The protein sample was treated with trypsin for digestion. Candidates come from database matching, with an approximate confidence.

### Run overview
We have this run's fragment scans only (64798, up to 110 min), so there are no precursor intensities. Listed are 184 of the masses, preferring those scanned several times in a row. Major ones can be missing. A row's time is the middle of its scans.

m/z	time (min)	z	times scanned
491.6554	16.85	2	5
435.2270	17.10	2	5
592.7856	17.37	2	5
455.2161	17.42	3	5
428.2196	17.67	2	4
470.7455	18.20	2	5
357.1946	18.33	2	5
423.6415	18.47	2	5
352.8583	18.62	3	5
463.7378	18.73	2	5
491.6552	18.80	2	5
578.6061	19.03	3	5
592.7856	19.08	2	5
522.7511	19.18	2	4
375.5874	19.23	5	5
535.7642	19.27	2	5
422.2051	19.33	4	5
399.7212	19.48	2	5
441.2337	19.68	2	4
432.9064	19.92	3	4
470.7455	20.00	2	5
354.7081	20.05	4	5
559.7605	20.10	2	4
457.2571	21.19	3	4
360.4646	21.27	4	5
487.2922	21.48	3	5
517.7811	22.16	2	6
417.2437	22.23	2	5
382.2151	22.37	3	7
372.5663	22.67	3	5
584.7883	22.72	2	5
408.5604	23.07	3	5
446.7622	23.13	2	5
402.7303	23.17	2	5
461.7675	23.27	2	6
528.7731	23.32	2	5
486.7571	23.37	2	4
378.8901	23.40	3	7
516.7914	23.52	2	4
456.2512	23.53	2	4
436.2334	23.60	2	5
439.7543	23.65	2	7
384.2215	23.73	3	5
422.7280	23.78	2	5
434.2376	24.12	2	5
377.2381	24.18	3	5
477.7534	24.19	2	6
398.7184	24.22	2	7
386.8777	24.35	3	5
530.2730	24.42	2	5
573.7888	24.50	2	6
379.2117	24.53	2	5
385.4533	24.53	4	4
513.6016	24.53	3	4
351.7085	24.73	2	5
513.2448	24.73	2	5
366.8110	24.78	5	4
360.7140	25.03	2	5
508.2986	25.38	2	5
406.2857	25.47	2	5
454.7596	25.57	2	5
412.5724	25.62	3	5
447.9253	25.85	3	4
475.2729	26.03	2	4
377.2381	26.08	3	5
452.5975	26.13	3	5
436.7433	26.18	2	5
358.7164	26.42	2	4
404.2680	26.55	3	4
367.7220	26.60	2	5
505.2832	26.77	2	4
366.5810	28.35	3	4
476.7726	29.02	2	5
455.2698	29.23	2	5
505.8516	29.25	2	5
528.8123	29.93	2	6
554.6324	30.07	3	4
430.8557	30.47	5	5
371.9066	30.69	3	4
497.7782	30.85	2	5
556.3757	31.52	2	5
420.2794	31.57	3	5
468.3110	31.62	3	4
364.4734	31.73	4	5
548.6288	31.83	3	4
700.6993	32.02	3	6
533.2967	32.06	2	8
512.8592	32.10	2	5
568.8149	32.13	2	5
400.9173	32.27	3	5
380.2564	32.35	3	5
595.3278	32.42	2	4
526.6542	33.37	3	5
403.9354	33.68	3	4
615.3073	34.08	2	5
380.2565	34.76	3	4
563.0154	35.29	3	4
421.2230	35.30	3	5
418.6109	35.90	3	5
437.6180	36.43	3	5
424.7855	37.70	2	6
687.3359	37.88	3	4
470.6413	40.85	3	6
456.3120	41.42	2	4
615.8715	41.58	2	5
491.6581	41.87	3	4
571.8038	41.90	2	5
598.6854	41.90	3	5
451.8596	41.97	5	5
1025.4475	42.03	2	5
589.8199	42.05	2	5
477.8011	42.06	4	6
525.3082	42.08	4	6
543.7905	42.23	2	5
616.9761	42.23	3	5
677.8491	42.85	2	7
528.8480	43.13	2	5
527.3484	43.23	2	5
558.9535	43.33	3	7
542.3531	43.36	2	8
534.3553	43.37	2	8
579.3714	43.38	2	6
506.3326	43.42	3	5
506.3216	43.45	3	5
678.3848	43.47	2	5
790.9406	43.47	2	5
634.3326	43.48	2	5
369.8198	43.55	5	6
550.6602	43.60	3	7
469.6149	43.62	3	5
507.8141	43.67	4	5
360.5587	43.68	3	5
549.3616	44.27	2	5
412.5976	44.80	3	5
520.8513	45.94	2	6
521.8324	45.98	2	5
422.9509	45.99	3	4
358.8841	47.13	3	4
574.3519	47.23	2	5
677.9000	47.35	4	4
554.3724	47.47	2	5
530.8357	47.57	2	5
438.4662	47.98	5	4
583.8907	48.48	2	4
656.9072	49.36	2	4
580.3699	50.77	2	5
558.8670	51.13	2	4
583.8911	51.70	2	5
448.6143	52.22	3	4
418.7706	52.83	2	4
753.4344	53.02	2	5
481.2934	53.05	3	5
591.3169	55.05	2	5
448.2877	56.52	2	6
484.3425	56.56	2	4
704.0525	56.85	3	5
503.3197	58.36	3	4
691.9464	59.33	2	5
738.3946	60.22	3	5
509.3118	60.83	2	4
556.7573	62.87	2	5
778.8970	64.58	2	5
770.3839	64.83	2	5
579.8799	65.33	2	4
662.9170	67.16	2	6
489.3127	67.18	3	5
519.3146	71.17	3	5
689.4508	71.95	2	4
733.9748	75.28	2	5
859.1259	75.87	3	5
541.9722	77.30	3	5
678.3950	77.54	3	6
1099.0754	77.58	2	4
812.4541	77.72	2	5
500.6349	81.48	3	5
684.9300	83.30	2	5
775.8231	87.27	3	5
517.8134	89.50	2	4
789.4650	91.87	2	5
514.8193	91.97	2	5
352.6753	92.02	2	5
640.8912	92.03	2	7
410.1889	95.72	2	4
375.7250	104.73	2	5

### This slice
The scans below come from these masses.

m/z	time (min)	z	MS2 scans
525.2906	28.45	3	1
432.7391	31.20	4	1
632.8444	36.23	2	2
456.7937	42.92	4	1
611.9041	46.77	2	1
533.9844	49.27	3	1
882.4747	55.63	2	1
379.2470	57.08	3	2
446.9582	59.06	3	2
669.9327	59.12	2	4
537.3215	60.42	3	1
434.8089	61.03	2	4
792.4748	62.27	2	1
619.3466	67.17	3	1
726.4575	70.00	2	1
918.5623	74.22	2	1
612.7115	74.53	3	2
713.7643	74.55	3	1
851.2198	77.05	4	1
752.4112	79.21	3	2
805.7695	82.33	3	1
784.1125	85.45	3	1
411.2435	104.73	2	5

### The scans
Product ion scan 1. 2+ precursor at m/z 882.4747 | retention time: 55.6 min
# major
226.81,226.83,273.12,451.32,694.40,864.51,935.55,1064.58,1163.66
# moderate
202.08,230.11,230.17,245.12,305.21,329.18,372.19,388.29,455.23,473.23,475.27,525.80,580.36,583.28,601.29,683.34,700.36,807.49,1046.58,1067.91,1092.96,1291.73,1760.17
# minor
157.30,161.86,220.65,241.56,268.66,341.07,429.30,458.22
Peptide: NSAVTQVEAGLNEK[TMTpro] (99%)
Labelled peaks: 451.32 y1; 580.36 y2; 694.40 y3; 807.49 y4; 864.51 y5; 935.55 y6; 1064.58 y7; 1163.66 y8; 1291.73 y9; 202.08 b2; 273.12 b3; 372.19 b4; 473.23 b5; 601.29 b6; 700.36 b7; 1046.58 y7-H2O; 455.23 b5-H2O; 583.28 b6-H2O; 683.34 b7-NH3; 245.12 a3; 230.11 internal TQ; 329.18 internal VTQ; 458.22 internal TQVE; 305.21 cleaved tag

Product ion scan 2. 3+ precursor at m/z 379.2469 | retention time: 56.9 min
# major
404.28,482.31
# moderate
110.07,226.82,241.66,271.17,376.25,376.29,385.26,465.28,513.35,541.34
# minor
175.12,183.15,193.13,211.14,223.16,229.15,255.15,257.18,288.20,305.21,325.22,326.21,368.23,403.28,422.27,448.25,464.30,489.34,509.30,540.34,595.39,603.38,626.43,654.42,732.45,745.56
Peptide: [TMTpro]-VHLPPLR (99%)
Labelled peaks: 175.12 y1; 288.20 y2; 385.26 y3; 193.13 y3++; 482.31 y4; 241.66 y4++; 595.39 y5; 732.45 y6; 404.28 b1; 541.34 b2; 271.17 b2++; 654.42 b3; 368.23 y3-NH3; 464.30 y4-H2O; 465.28 y4-NH3; 376.29 a1; 513.35 a2; 626.43 a3; 183.15 internal LP-CO; 211.14 internal LP; 110.07 imm(H); 305.21 cleaved tag

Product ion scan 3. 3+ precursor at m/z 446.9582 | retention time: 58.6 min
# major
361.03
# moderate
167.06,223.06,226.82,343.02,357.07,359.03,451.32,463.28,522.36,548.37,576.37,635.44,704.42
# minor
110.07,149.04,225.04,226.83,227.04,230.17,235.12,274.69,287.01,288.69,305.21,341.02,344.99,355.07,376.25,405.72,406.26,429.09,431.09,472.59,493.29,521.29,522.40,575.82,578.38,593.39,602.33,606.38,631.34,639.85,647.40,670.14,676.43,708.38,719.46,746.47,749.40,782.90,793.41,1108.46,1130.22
Peptide: [TMTpro]-TGLQLAK[TMTpro] (98%)
Labelled peaks: 451.32 y1; 522.36 y2; 635.44 y3; 406.26 b1; 463.28 b2; 576.37 b3; 704.42 b4; 746.47 y4-NH3; 548.37 a3; 676.43 a4; 305.21 cleaved tag

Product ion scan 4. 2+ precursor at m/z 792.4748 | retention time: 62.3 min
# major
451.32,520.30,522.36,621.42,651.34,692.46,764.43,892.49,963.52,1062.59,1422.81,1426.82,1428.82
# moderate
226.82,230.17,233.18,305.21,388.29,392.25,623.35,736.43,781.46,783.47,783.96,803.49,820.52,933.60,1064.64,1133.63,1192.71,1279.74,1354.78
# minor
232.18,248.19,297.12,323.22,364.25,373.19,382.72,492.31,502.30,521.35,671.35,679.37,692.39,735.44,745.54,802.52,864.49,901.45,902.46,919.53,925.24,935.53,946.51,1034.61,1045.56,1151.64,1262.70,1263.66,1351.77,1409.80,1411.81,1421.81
Peptide: [TMTpro]-SQMLQAVAK[TMTpro] (99%)
Labelled peaks: 451.32 y1; 522.36 y2; 621.42 y3; 692.46 y4; 820.52 y5; 933.60 y6; 1064.64 y7; 1192.71 y8; 392.25 b1; 520.30 b2; 651.34 b3; 764.43 b4; 892.49 b5; 963.52 b6; 1062.59 b7; 1133.63 b8; 803.49 y5-NH3; 502.30 b2-H2O; 1045.56 b7-NH3; 364.25 a1; 492.31 a2; 623.35 a3; 736.43 a4; 864.49 a5; 935.53 a6; 783.47 prec-H2O++; 783.96 prec-NH3++; 373.19 internal QML; 305.21 cleaved tag

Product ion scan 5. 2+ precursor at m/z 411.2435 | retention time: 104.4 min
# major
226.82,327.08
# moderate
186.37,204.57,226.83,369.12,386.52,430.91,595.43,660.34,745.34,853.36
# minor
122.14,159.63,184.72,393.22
Peptide: unknown

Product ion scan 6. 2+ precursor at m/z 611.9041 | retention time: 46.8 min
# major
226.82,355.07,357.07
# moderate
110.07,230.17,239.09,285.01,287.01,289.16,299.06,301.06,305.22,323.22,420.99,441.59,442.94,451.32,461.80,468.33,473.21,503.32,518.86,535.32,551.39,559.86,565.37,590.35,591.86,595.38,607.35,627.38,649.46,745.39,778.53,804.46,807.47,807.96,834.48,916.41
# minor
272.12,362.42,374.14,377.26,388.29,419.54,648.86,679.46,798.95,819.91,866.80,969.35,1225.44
Peptide: unassigned

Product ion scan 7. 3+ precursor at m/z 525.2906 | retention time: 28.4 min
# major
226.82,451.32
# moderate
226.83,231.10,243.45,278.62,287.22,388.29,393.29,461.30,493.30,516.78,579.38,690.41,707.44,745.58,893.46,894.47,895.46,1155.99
Peptide: no confident match

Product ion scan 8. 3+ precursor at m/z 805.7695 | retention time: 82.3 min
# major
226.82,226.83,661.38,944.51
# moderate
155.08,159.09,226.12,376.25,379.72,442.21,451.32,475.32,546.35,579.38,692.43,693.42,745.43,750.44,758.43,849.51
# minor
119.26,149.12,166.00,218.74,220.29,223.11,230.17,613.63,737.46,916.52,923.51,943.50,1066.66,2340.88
Peptide: [TMTpro]-AVADPWPGAFSYVGNQK[TMTpro] (99%)
Labelled peaks: 451.32 y1; 579.38 y2; 693.42 y3; 750.44 y4; 849.51 y5; 376.25 b1; 475.32 b2; 546.35 b3; 661.38 b4; 758.43 b5; 944.51 b6; 916.52 a6; 155.08 internal PG; 226.12 internal PGA; 159.09 imm(W)

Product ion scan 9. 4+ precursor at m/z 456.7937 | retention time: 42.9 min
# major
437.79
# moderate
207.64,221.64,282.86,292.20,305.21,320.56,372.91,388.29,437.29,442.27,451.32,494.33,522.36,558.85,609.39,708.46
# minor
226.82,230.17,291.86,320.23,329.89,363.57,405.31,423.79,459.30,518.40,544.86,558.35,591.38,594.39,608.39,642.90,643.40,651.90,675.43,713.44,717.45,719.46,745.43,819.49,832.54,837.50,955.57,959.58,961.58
Peptide: [TMTpro]-HK[TMTpro]IEVSAK[TMTpro] (99%)
Labelled peaks: 451.32 y1; 522.36 y2; 609.39 y3; 708.46 y4; 837.50 y5; 442.27 b1; 221.64 b1++; 437.79 b2++; 292.20 b2+++; 494.33 b3++; 329.89 b3+++; 558.85 b4++; 372.91 b4+++; 608.39 b5++; 651.90 b6++; 591.38 y3-H2O; 819.49 y5-H2O; 642.90 b6-H2O++; 675.43 internal K[TMTpro]IE; 305.21 cleaved tag; 643.40 b6-H2O++ iso1

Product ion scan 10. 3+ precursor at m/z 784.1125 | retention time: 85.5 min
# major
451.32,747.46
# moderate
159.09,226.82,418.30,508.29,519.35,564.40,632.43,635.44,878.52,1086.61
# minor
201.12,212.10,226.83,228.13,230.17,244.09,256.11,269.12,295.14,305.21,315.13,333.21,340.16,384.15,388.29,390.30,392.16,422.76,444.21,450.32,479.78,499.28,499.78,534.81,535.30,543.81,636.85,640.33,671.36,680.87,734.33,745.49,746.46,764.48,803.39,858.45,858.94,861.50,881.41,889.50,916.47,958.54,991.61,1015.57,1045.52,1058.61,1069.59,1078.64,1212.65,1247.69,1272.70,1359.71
Peptide: [TMTpro]-ITLDPNGAWSLNEAIK[TMTpro] (99%)
Labelled peaks: 451.32 y1; 564.40 y2; 635.44 y3; 764.48 y4; 878.52 y5; 991.61 y6; 1078.64 y7; 418.30 b1; 519.35 b2; 632.43 b3; 747.46 b4; 958.54 b6; 1015.57 b7; 1086.61 b8; 1272.70 b9; 1359.71 b10; 861.50 y5-NH3; 1247.69 y8-NH3; 1069.59 b8-NH3; 390.30 a1; 1058.61 a8; 201.12 internal SL; 212.10 internal PN; 228.13 internal LN; 244.09 internal NE; 269.12 internal PNG; 315.13 internal NEA; 340.16 internal PNGA; 384.15 internal DPNG; 444.21 internal SLNE; 159.09 imm(W); 305.21 cleaved tag

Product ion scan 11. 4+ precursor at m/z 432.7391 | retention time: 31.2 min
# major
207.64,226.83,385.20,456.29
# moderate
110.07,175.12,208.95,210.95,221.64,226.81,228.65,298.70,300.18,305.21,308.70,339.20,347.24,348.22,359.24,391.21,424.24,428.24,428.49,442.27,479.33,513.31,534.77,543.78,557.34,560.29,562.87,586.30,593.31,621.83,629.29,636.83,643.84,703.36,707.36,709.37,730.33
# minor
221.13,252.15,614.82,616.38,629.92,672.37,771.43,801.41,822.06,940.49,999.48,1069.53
Peptide: [TMTpro]-HTVEREDTPAIR (99%)
Labelled peaks: 175.12 y1; 359.24 y3; 456.29 y4; 228.65 y4++; 557.34 y5; 672.37 y6; 801.41 y7; 543.78 y9++; 593.31 y10++; 643.84 y11++; 442.27 b1; 221.64 b1++; 771.43 b4; 586.30 b7++; 391.21 b7+++; 636.83 b8++; 940.49 y8-NH3; 1069.53 y9-NH3; 534.77 y9-H2O++; 428.24 prec-H2O++++; 428.49 prec-NH3++++; 110.07 imm(H); 305.21 cleaved tag

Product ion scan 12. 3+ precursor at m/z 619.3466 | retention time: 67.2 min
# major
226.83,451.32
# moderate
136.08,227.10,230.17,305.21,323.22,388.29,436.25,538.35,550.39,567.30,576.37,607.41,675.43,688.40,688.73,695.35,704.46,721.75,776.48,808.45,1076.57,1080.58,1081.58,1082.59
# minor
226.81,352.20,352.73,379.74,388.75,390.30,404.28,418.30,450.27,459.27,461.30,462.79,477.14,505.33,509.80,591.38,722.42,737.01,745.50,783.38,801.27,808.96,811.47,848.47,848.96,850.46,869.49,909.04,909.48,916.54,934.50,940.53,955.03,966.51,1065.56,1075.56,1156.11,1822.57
Peptide: [TMTpro]-MMQLTGNPEVK[TMTpro] (99%)
Labelled peaks: 451.32 y1; 550.39 y2; 776.48 y4; 388.75 y4++; 436.25 b1; 567.30 b2; 695.35 b3; 909.48 b5; 966.51 b6; 379.74 y4-H2O++; 305.21 cleaved tag

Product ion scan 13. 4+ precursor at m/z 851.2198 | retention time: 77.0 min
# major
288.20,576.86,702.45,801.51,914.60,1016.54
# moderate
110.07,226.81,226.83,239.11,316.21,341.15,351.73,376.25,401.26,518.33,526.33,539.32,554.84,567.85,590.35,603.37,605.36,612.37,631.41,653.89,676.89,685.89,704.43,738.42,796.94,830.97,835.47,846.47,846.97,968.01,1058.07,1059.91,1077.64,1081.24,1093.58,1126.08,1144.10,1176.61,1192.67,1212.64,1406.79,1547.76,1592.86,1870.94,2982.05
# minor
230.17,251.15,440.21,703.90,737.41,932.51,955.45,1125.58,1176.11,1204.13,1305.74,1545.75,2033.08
Peptide: [TMTpro]-AAAIAVIHTAM[Oxidation]PAGDVWTIDQNK[TMTpro]DLR (99%)
Labelled peaks: 288.20 y2; 1077.64 y6; 539.32 y6++; 1192.67 y7; 1305.74 y8; 1406.79 y9; 703.90 y9++; 1592.86 y10; 796.94 y10++; 846.47 y11++; 968.01 y14++; 1016.54 y15++; 1125.58 y17++; 1176.11 y18++; 376.25 b1; 518.33 b3; 631.41 b4; 702.45 b5; 801.51 b6; 914.60 b7; 526.33 b8++; 576.86 b9++; 612.37 b10++; 685.89 b11++; 1093.58 y17-CH4SO++; 1144.10 y18-CH4SO++; 567.85 b9-H2O++; 603.37 b10-H2O++; 676.89 b11-H2O++; 846.97 prec-NH3++++; 239.11 internal HT; 251.15 internal IH; 341.15 internal PAGD; 440.21 internal PAGDV; 110.07 imm(H); 1126.08 y17++ iso1; 1176.61 y18++ iso1

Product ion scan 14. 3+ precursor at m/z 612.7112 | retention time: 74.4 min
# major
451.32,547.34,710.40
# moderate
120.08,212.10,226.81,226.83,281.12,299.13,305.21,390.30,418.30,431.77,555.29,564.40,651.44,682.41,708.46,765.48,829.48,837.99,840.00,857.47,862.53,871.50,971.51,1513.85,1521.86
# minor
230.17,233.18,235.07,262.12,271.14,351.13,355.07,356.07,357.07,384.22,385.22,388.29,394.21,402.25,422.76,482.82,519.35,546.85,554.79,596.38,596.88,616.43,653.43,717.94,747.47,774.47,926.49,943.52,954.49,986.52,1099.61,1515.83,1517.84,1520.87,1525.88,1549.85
Peptide: [TMTpro]-K[TMTpro]IDQVLENIR (90%)
Labelled peaks: 402.25 y3; 871.50 y7; 986.52 y8; 1099.61 y9; 547.34 b4++; 596.88 b5++; 653.43 b6++; 717.94 b7++; 385.22 y3-NH3; 305.21 cleaved tag

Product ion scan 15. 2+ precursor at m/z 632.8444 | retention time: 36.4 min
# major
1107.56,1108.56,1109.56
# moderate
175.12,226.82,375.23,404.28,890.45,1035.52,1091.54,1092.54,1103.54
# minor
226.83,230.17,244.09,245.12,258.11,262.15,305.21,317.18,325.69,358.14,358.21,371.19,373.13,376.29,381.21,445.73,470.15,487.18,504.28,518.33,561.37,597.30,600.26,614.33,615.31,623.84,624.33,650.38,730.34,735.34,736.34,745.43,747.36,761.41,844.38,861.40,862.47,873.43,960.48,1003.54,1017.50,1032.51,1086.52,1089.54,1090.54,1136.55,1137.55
Peptide: [TMTpro]-VNDQEISR (99%)
Labelled peaks: 175.12 y1; 262.15 y2; 375.23 y3; 504.28 y4; 747.36 y6; 861.40 y7; 404.28 b1; 518.33 b2; 761.41 b4; 890.45 b5; 1003.54 b6; 245.12 y2-NH3; 358.21 y3-NH3; 614.33 y5-H2O; 615.31 y5-NH3; 730.34 y6-NH3; 844.38 y7-NH3; 873.43 b5-NH3; 376.29 a1; 623.84 prec-H2O++; 624.33 prec-NH3++; 358.14 internal NDQ; 371.19 internal QEI; 373.13 internal DQE; 487.18 internal NDQE; 305.21 cleaved tag

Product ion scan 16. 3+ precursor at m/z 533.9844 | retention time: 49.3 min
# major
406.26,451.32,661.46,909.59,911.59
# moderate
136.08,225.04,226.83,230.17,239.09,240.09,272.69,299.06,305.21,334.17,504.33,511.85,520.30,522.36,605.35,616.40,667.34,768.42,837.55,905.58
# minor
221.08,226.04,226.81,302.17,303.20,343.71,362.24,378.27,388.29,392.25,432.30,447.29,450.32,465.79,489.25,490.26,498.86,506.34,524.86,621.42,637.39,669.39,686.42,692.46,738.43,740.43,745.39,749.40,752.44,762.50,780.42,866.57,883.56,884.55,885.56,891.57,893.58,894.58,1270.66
Compared with scan 4, the neutral mass is about 16.00 Da heavier. Shared peaks include that scan's b1, b2, y1, y2, y3 and y4. Moved by the same mass: scan 4's b3 to 667.34, b4 to 780.42.
Peptide: [TMTpro]-SQM[Oxidation]LQAVAK[TMTpro] (99%)
Labelled peaks: 451.32 y1; 522.36 y2; 621.42 y3; 692.46 y4; 392.25 b1; 520.30 b2; 667.34 b3; 780.42 b4; 305.21 cleaved tag

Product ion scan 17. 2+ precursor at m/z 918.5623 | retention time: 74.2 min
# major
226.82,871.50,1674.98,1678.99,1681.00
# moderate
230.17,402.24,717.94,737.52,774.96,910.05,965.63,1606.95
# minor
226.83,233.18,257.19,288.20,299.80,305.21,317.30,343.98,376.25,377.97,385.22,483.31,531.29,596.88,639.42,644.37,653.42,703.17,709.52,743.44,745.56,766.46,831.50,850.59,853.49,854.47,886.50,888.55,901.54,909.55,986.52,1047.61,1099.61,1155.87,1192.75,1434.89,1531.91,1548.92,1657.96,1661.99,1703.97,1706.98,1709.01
The same neutral mass as scan 14, in a different charge state and at about the same time. Recurring here: that scan's b5++, b6++, b7++, y3, y7, y8 and y9.
Peptide: [TMTpro]-K[TMTpro]IDQVLENIR (99%)
Labelled peaks: 288.20 y2; 402.24 y3; 531.29 y4; 644.37 y5; 743.44 y6; 871.50 y7; 986.52 y8; 1099.61 y9; 737.52 b1; 850.59 b2; 965.63 b3; 1192.75 b5; 596.88 b5++; 653.42 b6++; 1434.89 b7; 717.94 b7++; 1548.92 b8; 774.96 b8++; 831.50 b9++; 385.22 y3-NH3; 853.49 y7-H2O; 854.47 y7-NH3; 1531.91 b8-NH3; 766.46 b8-NH3++; 709.52 a1; 909.55 prec-H2O++; 910.05 prec-NH3++; 305.21 cleaved tag

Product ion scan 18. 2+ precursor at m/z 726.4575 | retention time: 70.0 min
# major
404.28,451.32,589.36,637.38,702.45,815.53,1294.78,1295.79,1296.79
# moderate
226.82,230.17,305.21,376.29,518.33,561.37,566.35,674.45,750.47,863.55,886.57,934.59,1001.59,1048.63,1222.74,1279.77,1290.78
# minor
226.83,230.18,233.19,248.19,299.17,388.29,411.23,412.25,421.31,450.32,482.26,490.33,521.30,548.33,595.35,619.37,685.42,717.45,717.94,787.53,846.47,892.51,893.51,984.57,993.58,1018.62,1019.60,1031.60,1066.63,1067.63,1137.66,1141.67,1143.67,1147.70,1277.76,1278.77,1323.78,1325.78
Peptide: [TMTpro]-VNALLADK[TMTpro] (99%)
Labelled peaks: 451.32 y1; 566.35 y2; 637.38 y3; 750.47 y4; 863.55 y5; 934.59 y6; 1048.63 y7; 404.28 b1; 518.33 b2; 589.36 b3; 702.45 b4; 815.53 b5; 886.57 b6; 1001.59 b7; 548.33 y2-H2O; 619.37 y3-H2O; 1031.60 y7-NH3; 685.42 b4-NH3; 984.57 b7-NH3; 376.29 a1; 490.33 a2; 561.37 a3; 674.45 a4; 787.53 a5; 717.45 prec-H2O++; 717.94 prec-NH3++; 299.17 internal NAL; 412.25 internal NALL; 305.21 cleaved tag

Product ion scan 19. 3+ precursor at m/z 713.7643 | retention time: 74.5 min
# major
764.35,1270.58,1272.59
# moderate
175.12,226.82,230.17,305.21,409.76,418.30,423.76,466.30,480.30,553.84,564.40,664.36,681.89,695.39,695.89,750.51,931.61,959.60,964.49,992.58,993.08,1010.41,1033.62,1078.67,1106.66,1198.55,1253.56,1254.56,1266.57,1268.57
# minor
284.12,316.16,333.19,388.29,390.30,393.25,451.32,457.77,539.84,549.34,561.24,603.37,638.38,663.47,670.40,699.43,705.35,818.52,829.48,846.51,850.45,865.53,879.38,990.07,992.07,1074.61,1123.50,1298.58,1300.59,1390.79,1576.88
Peptide: [TMTpro]-RQTGVIFPADSVK[TMTpro]L (99%)
Labelled peaks: 564.40 y2; 663.47 y3; 750.51 y4; 865.53 y5; 1033.62 y7; 846.51 b5; 423.76 b5++; 959.60 b6; 480.30 b6++; 1106.66 b7; 553.84 b7++; 695.39 b10++; 638.38 y9-H2O++; 829.48 b5-NH3; 818.52 a5; 931.61 a6; 1078.67 a7; 305.21 cleaved tag; 695.89 b10++ iso1
Probably co-isolated: [TMTpro]-LMDWNMSAR [z=2] - 175.12 y1; 333.19 y3; 549.34 b2; 664.36 b3; 764.35 y6; 850.45 b4; 879.38 y7; 964.49 b5; 1010.41 y8

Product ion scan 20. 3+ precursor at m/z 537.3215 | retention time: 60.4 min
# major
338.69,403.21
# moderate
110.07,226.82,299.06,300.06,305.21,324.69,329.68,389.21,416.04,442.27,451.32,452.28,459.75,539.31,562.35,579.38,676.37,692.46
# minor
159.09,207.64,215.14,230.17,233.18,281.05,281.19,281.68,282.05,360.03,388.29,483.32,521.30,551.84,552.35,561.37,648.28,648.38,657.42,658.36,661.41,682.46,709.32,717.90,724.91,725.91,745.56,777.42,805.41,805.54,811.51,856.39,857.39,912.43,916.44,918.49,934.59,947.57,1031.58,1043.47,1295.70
Peptide: [TMTpro]-FSHELLQK[TMTpro] (99%)
Labelled peaks: 451.32 y1; 579.38 y2; 692.46 y3; 805.54 y4; 934.59 y5; 452.28 b1; 539.31 b2; 676.37 b3; 338.69 b3++; 805.41 b4; 403.21 b4++; 918.49 b5; 459.75 b5++; 1031.58 b6; 561.37 y2-H2O; 562.35 y2-NH3; 281.68 y2-NH3++; 521.30 b2-H2O; 658.36 b3-H2O; 329.68 b3-H2O++; 648.38 a3; 777.42 a4; 110.07 imm(H); 305.21 cleaved tag

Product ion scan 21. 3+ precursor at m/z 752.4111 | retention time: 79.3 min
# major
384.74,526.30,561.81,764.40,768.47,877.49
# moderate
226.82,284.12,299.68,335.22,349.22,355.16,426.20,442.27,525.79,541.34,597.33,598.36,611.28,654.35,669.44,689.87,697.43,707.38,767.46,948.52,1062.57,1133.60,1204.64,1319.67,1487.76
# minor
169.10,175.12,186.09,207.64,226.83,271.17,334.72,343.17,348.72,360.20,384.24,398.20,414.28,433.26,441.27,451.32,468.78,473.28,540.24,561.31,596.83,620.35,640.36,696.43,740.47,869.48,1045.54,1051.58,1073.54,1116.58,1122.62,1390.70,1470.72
Peptide: [TMTpro]-HVGVAPADAANALGSFINAR (99%)
Labelled peaks: 175.12 y1; 360.20 y3; 473.28 y4; 620.35 y5; 707.38 y6; 764.40 y7; 877.49 y8; 948.52 y9; 1062.57 y10; 1133.60 y11; 1204.64 y12; 1319.67 y13; 1390.70 y14; 1487.76 y15; 442.27 b1; 541.34 b2; 271.17 b2++; 598.36 b3; 299.68 b3++; 697.43 b4; 349.22 b4++; 768.47 b5; 384.74 b5++; 433.26 b6++; 468.78 b7++; 1051.58 b8; 526.30 b8++; 1122.62 b9; 561.81 b9++; 597.33 b10++; 654.35 b11++; 689.87 b12++; 343.17 y3-NH3; 1045.54 y10-NH3; 1116.58 y11-NH3; 1470.72 y15-NH3; 414.28 a1; 669.44 a4; 740.47 a5; 169.10 internal AP; 186.09 internal AN; 284.12 internal PAD; 355.16 internal APAD; 426.20 internal PADAA; 540.24 internal PADAAN

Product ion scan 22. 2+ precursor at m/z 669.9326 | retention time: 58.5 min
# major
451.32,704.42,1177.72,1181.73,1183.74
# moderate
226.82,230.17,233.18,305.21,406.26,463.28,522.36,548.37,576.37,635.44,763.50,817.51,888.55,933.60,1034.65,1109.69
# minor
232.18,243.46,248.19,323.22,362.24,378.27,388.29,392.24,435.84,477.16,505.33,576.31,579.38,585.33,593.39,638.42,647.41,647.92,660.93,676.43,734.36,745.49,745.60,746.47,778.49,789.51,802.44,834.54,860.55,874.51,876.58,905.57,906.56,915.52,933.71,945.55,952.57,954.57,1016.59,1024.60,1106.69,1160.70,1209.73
The same neutral mass as scan 3, in a different charge state and at about the same time. Recurring here: scan 3's b1, b2, b3, b4, y1, y2 and y3.
Peptide: [TMTpro]-TGLQLAK[TMTpro] (99%)
Labelled peaks: 451.32 y1; 522.36 y2; 635.44 y3; 763.50 y4; 876.58 y5; 933.60 y6; 406.26 b1; 463.28 b2; 576.37 b3; 704.42 b4; 817.51 b5; 888.55 b6; 505.33 y2-NH3; 745.49 y4-H2O; 746.47 y4-NH3; 378.27 a1; 548.37 a3; 676.43 a4; 789.51 a5; 860.55 a6; 660.93 prec-H2O++; 305.21 cleaved tag

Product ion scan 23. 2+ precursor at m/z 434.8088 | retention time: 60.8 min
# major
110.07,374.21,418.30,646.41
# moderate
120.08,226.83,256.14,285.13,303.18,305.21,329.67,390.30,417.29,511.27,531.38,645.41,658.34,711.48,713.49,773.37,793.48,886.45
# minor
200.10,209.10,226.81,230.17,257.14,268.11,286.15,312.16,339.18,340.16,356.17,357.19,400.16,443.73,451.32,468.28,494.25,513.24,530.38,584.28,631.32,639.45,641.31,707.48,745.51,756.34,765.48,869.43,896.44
Peptide: no peptide assigned
Part of the spectrum fits: [TMTpro]-LLDFHAQR [z=3] - 303.18 y2; 374.21 y3; 511.27 y4; 531.38 b2; 646.41 b3; 658.34 y5; 773.37 y6; 793.48 b4; 886.45 y7

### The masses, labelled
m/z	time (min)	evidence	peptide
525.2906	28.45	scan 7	unlabelled
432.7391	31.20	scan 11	[TMTpro]-HTVEREDTPAIR
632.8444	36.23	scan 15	[TMTpro]-VNDQEISR
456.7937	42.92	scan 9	[TMTpro]-HK[TMTpro]IEVSAK[TMTpro]
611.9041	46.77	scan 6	unlabelled
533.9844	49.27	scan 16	[TMTpro]-SQM[Oxidation]LQAVAK[TMTpro]
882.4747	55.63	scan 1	NSAVTQVEAGLNEK[TMTpro]
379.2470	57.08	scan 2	[TMTpro]-VHLPPLR
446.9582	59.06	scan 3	[TMTpro]-TGLQLAK[TMTpro]
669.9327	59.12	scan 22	[TMTpro]-TGLQLAK[TMTpro]
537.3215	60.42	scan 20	[TMTpro]-FSHELLQK[TMTpro]
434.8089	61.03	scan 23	unlabelled
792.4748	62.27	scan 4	[TMTpro]-SQMLQAVAK[TMTpro]
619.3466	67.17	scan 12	[TMTpro]-MMQLTGNPEVK[TMTpro]
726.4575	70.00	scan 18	[TMTpro]-VNALLADK[TMTpro]
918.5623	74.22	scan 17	[TMTpro]-K[TMTpro]IDQVLENIR
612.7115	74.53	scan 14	[TMTpro]-K[TMTpro]IDQVLENIR
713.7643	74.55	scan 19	[TMTpro]-RQTGVIFPADSVK[TMTpro]L
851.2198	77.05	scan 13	[TMTpro]-AAAIAVIHTAM[Oxidation]PAGDVWTIDQNK[TMTpro]DLR
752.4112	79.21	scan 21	[TMTpro]-HVGVAPADAANALGSFINAR
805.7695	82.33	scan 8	[TMTpro]-AVADPWPGAFSYVGNQK[TMTpro]
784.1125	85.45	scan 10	[TMTpro]-ITLDPNGAWSLNEAIK[TMTpro]
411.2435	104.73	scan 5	unlabelled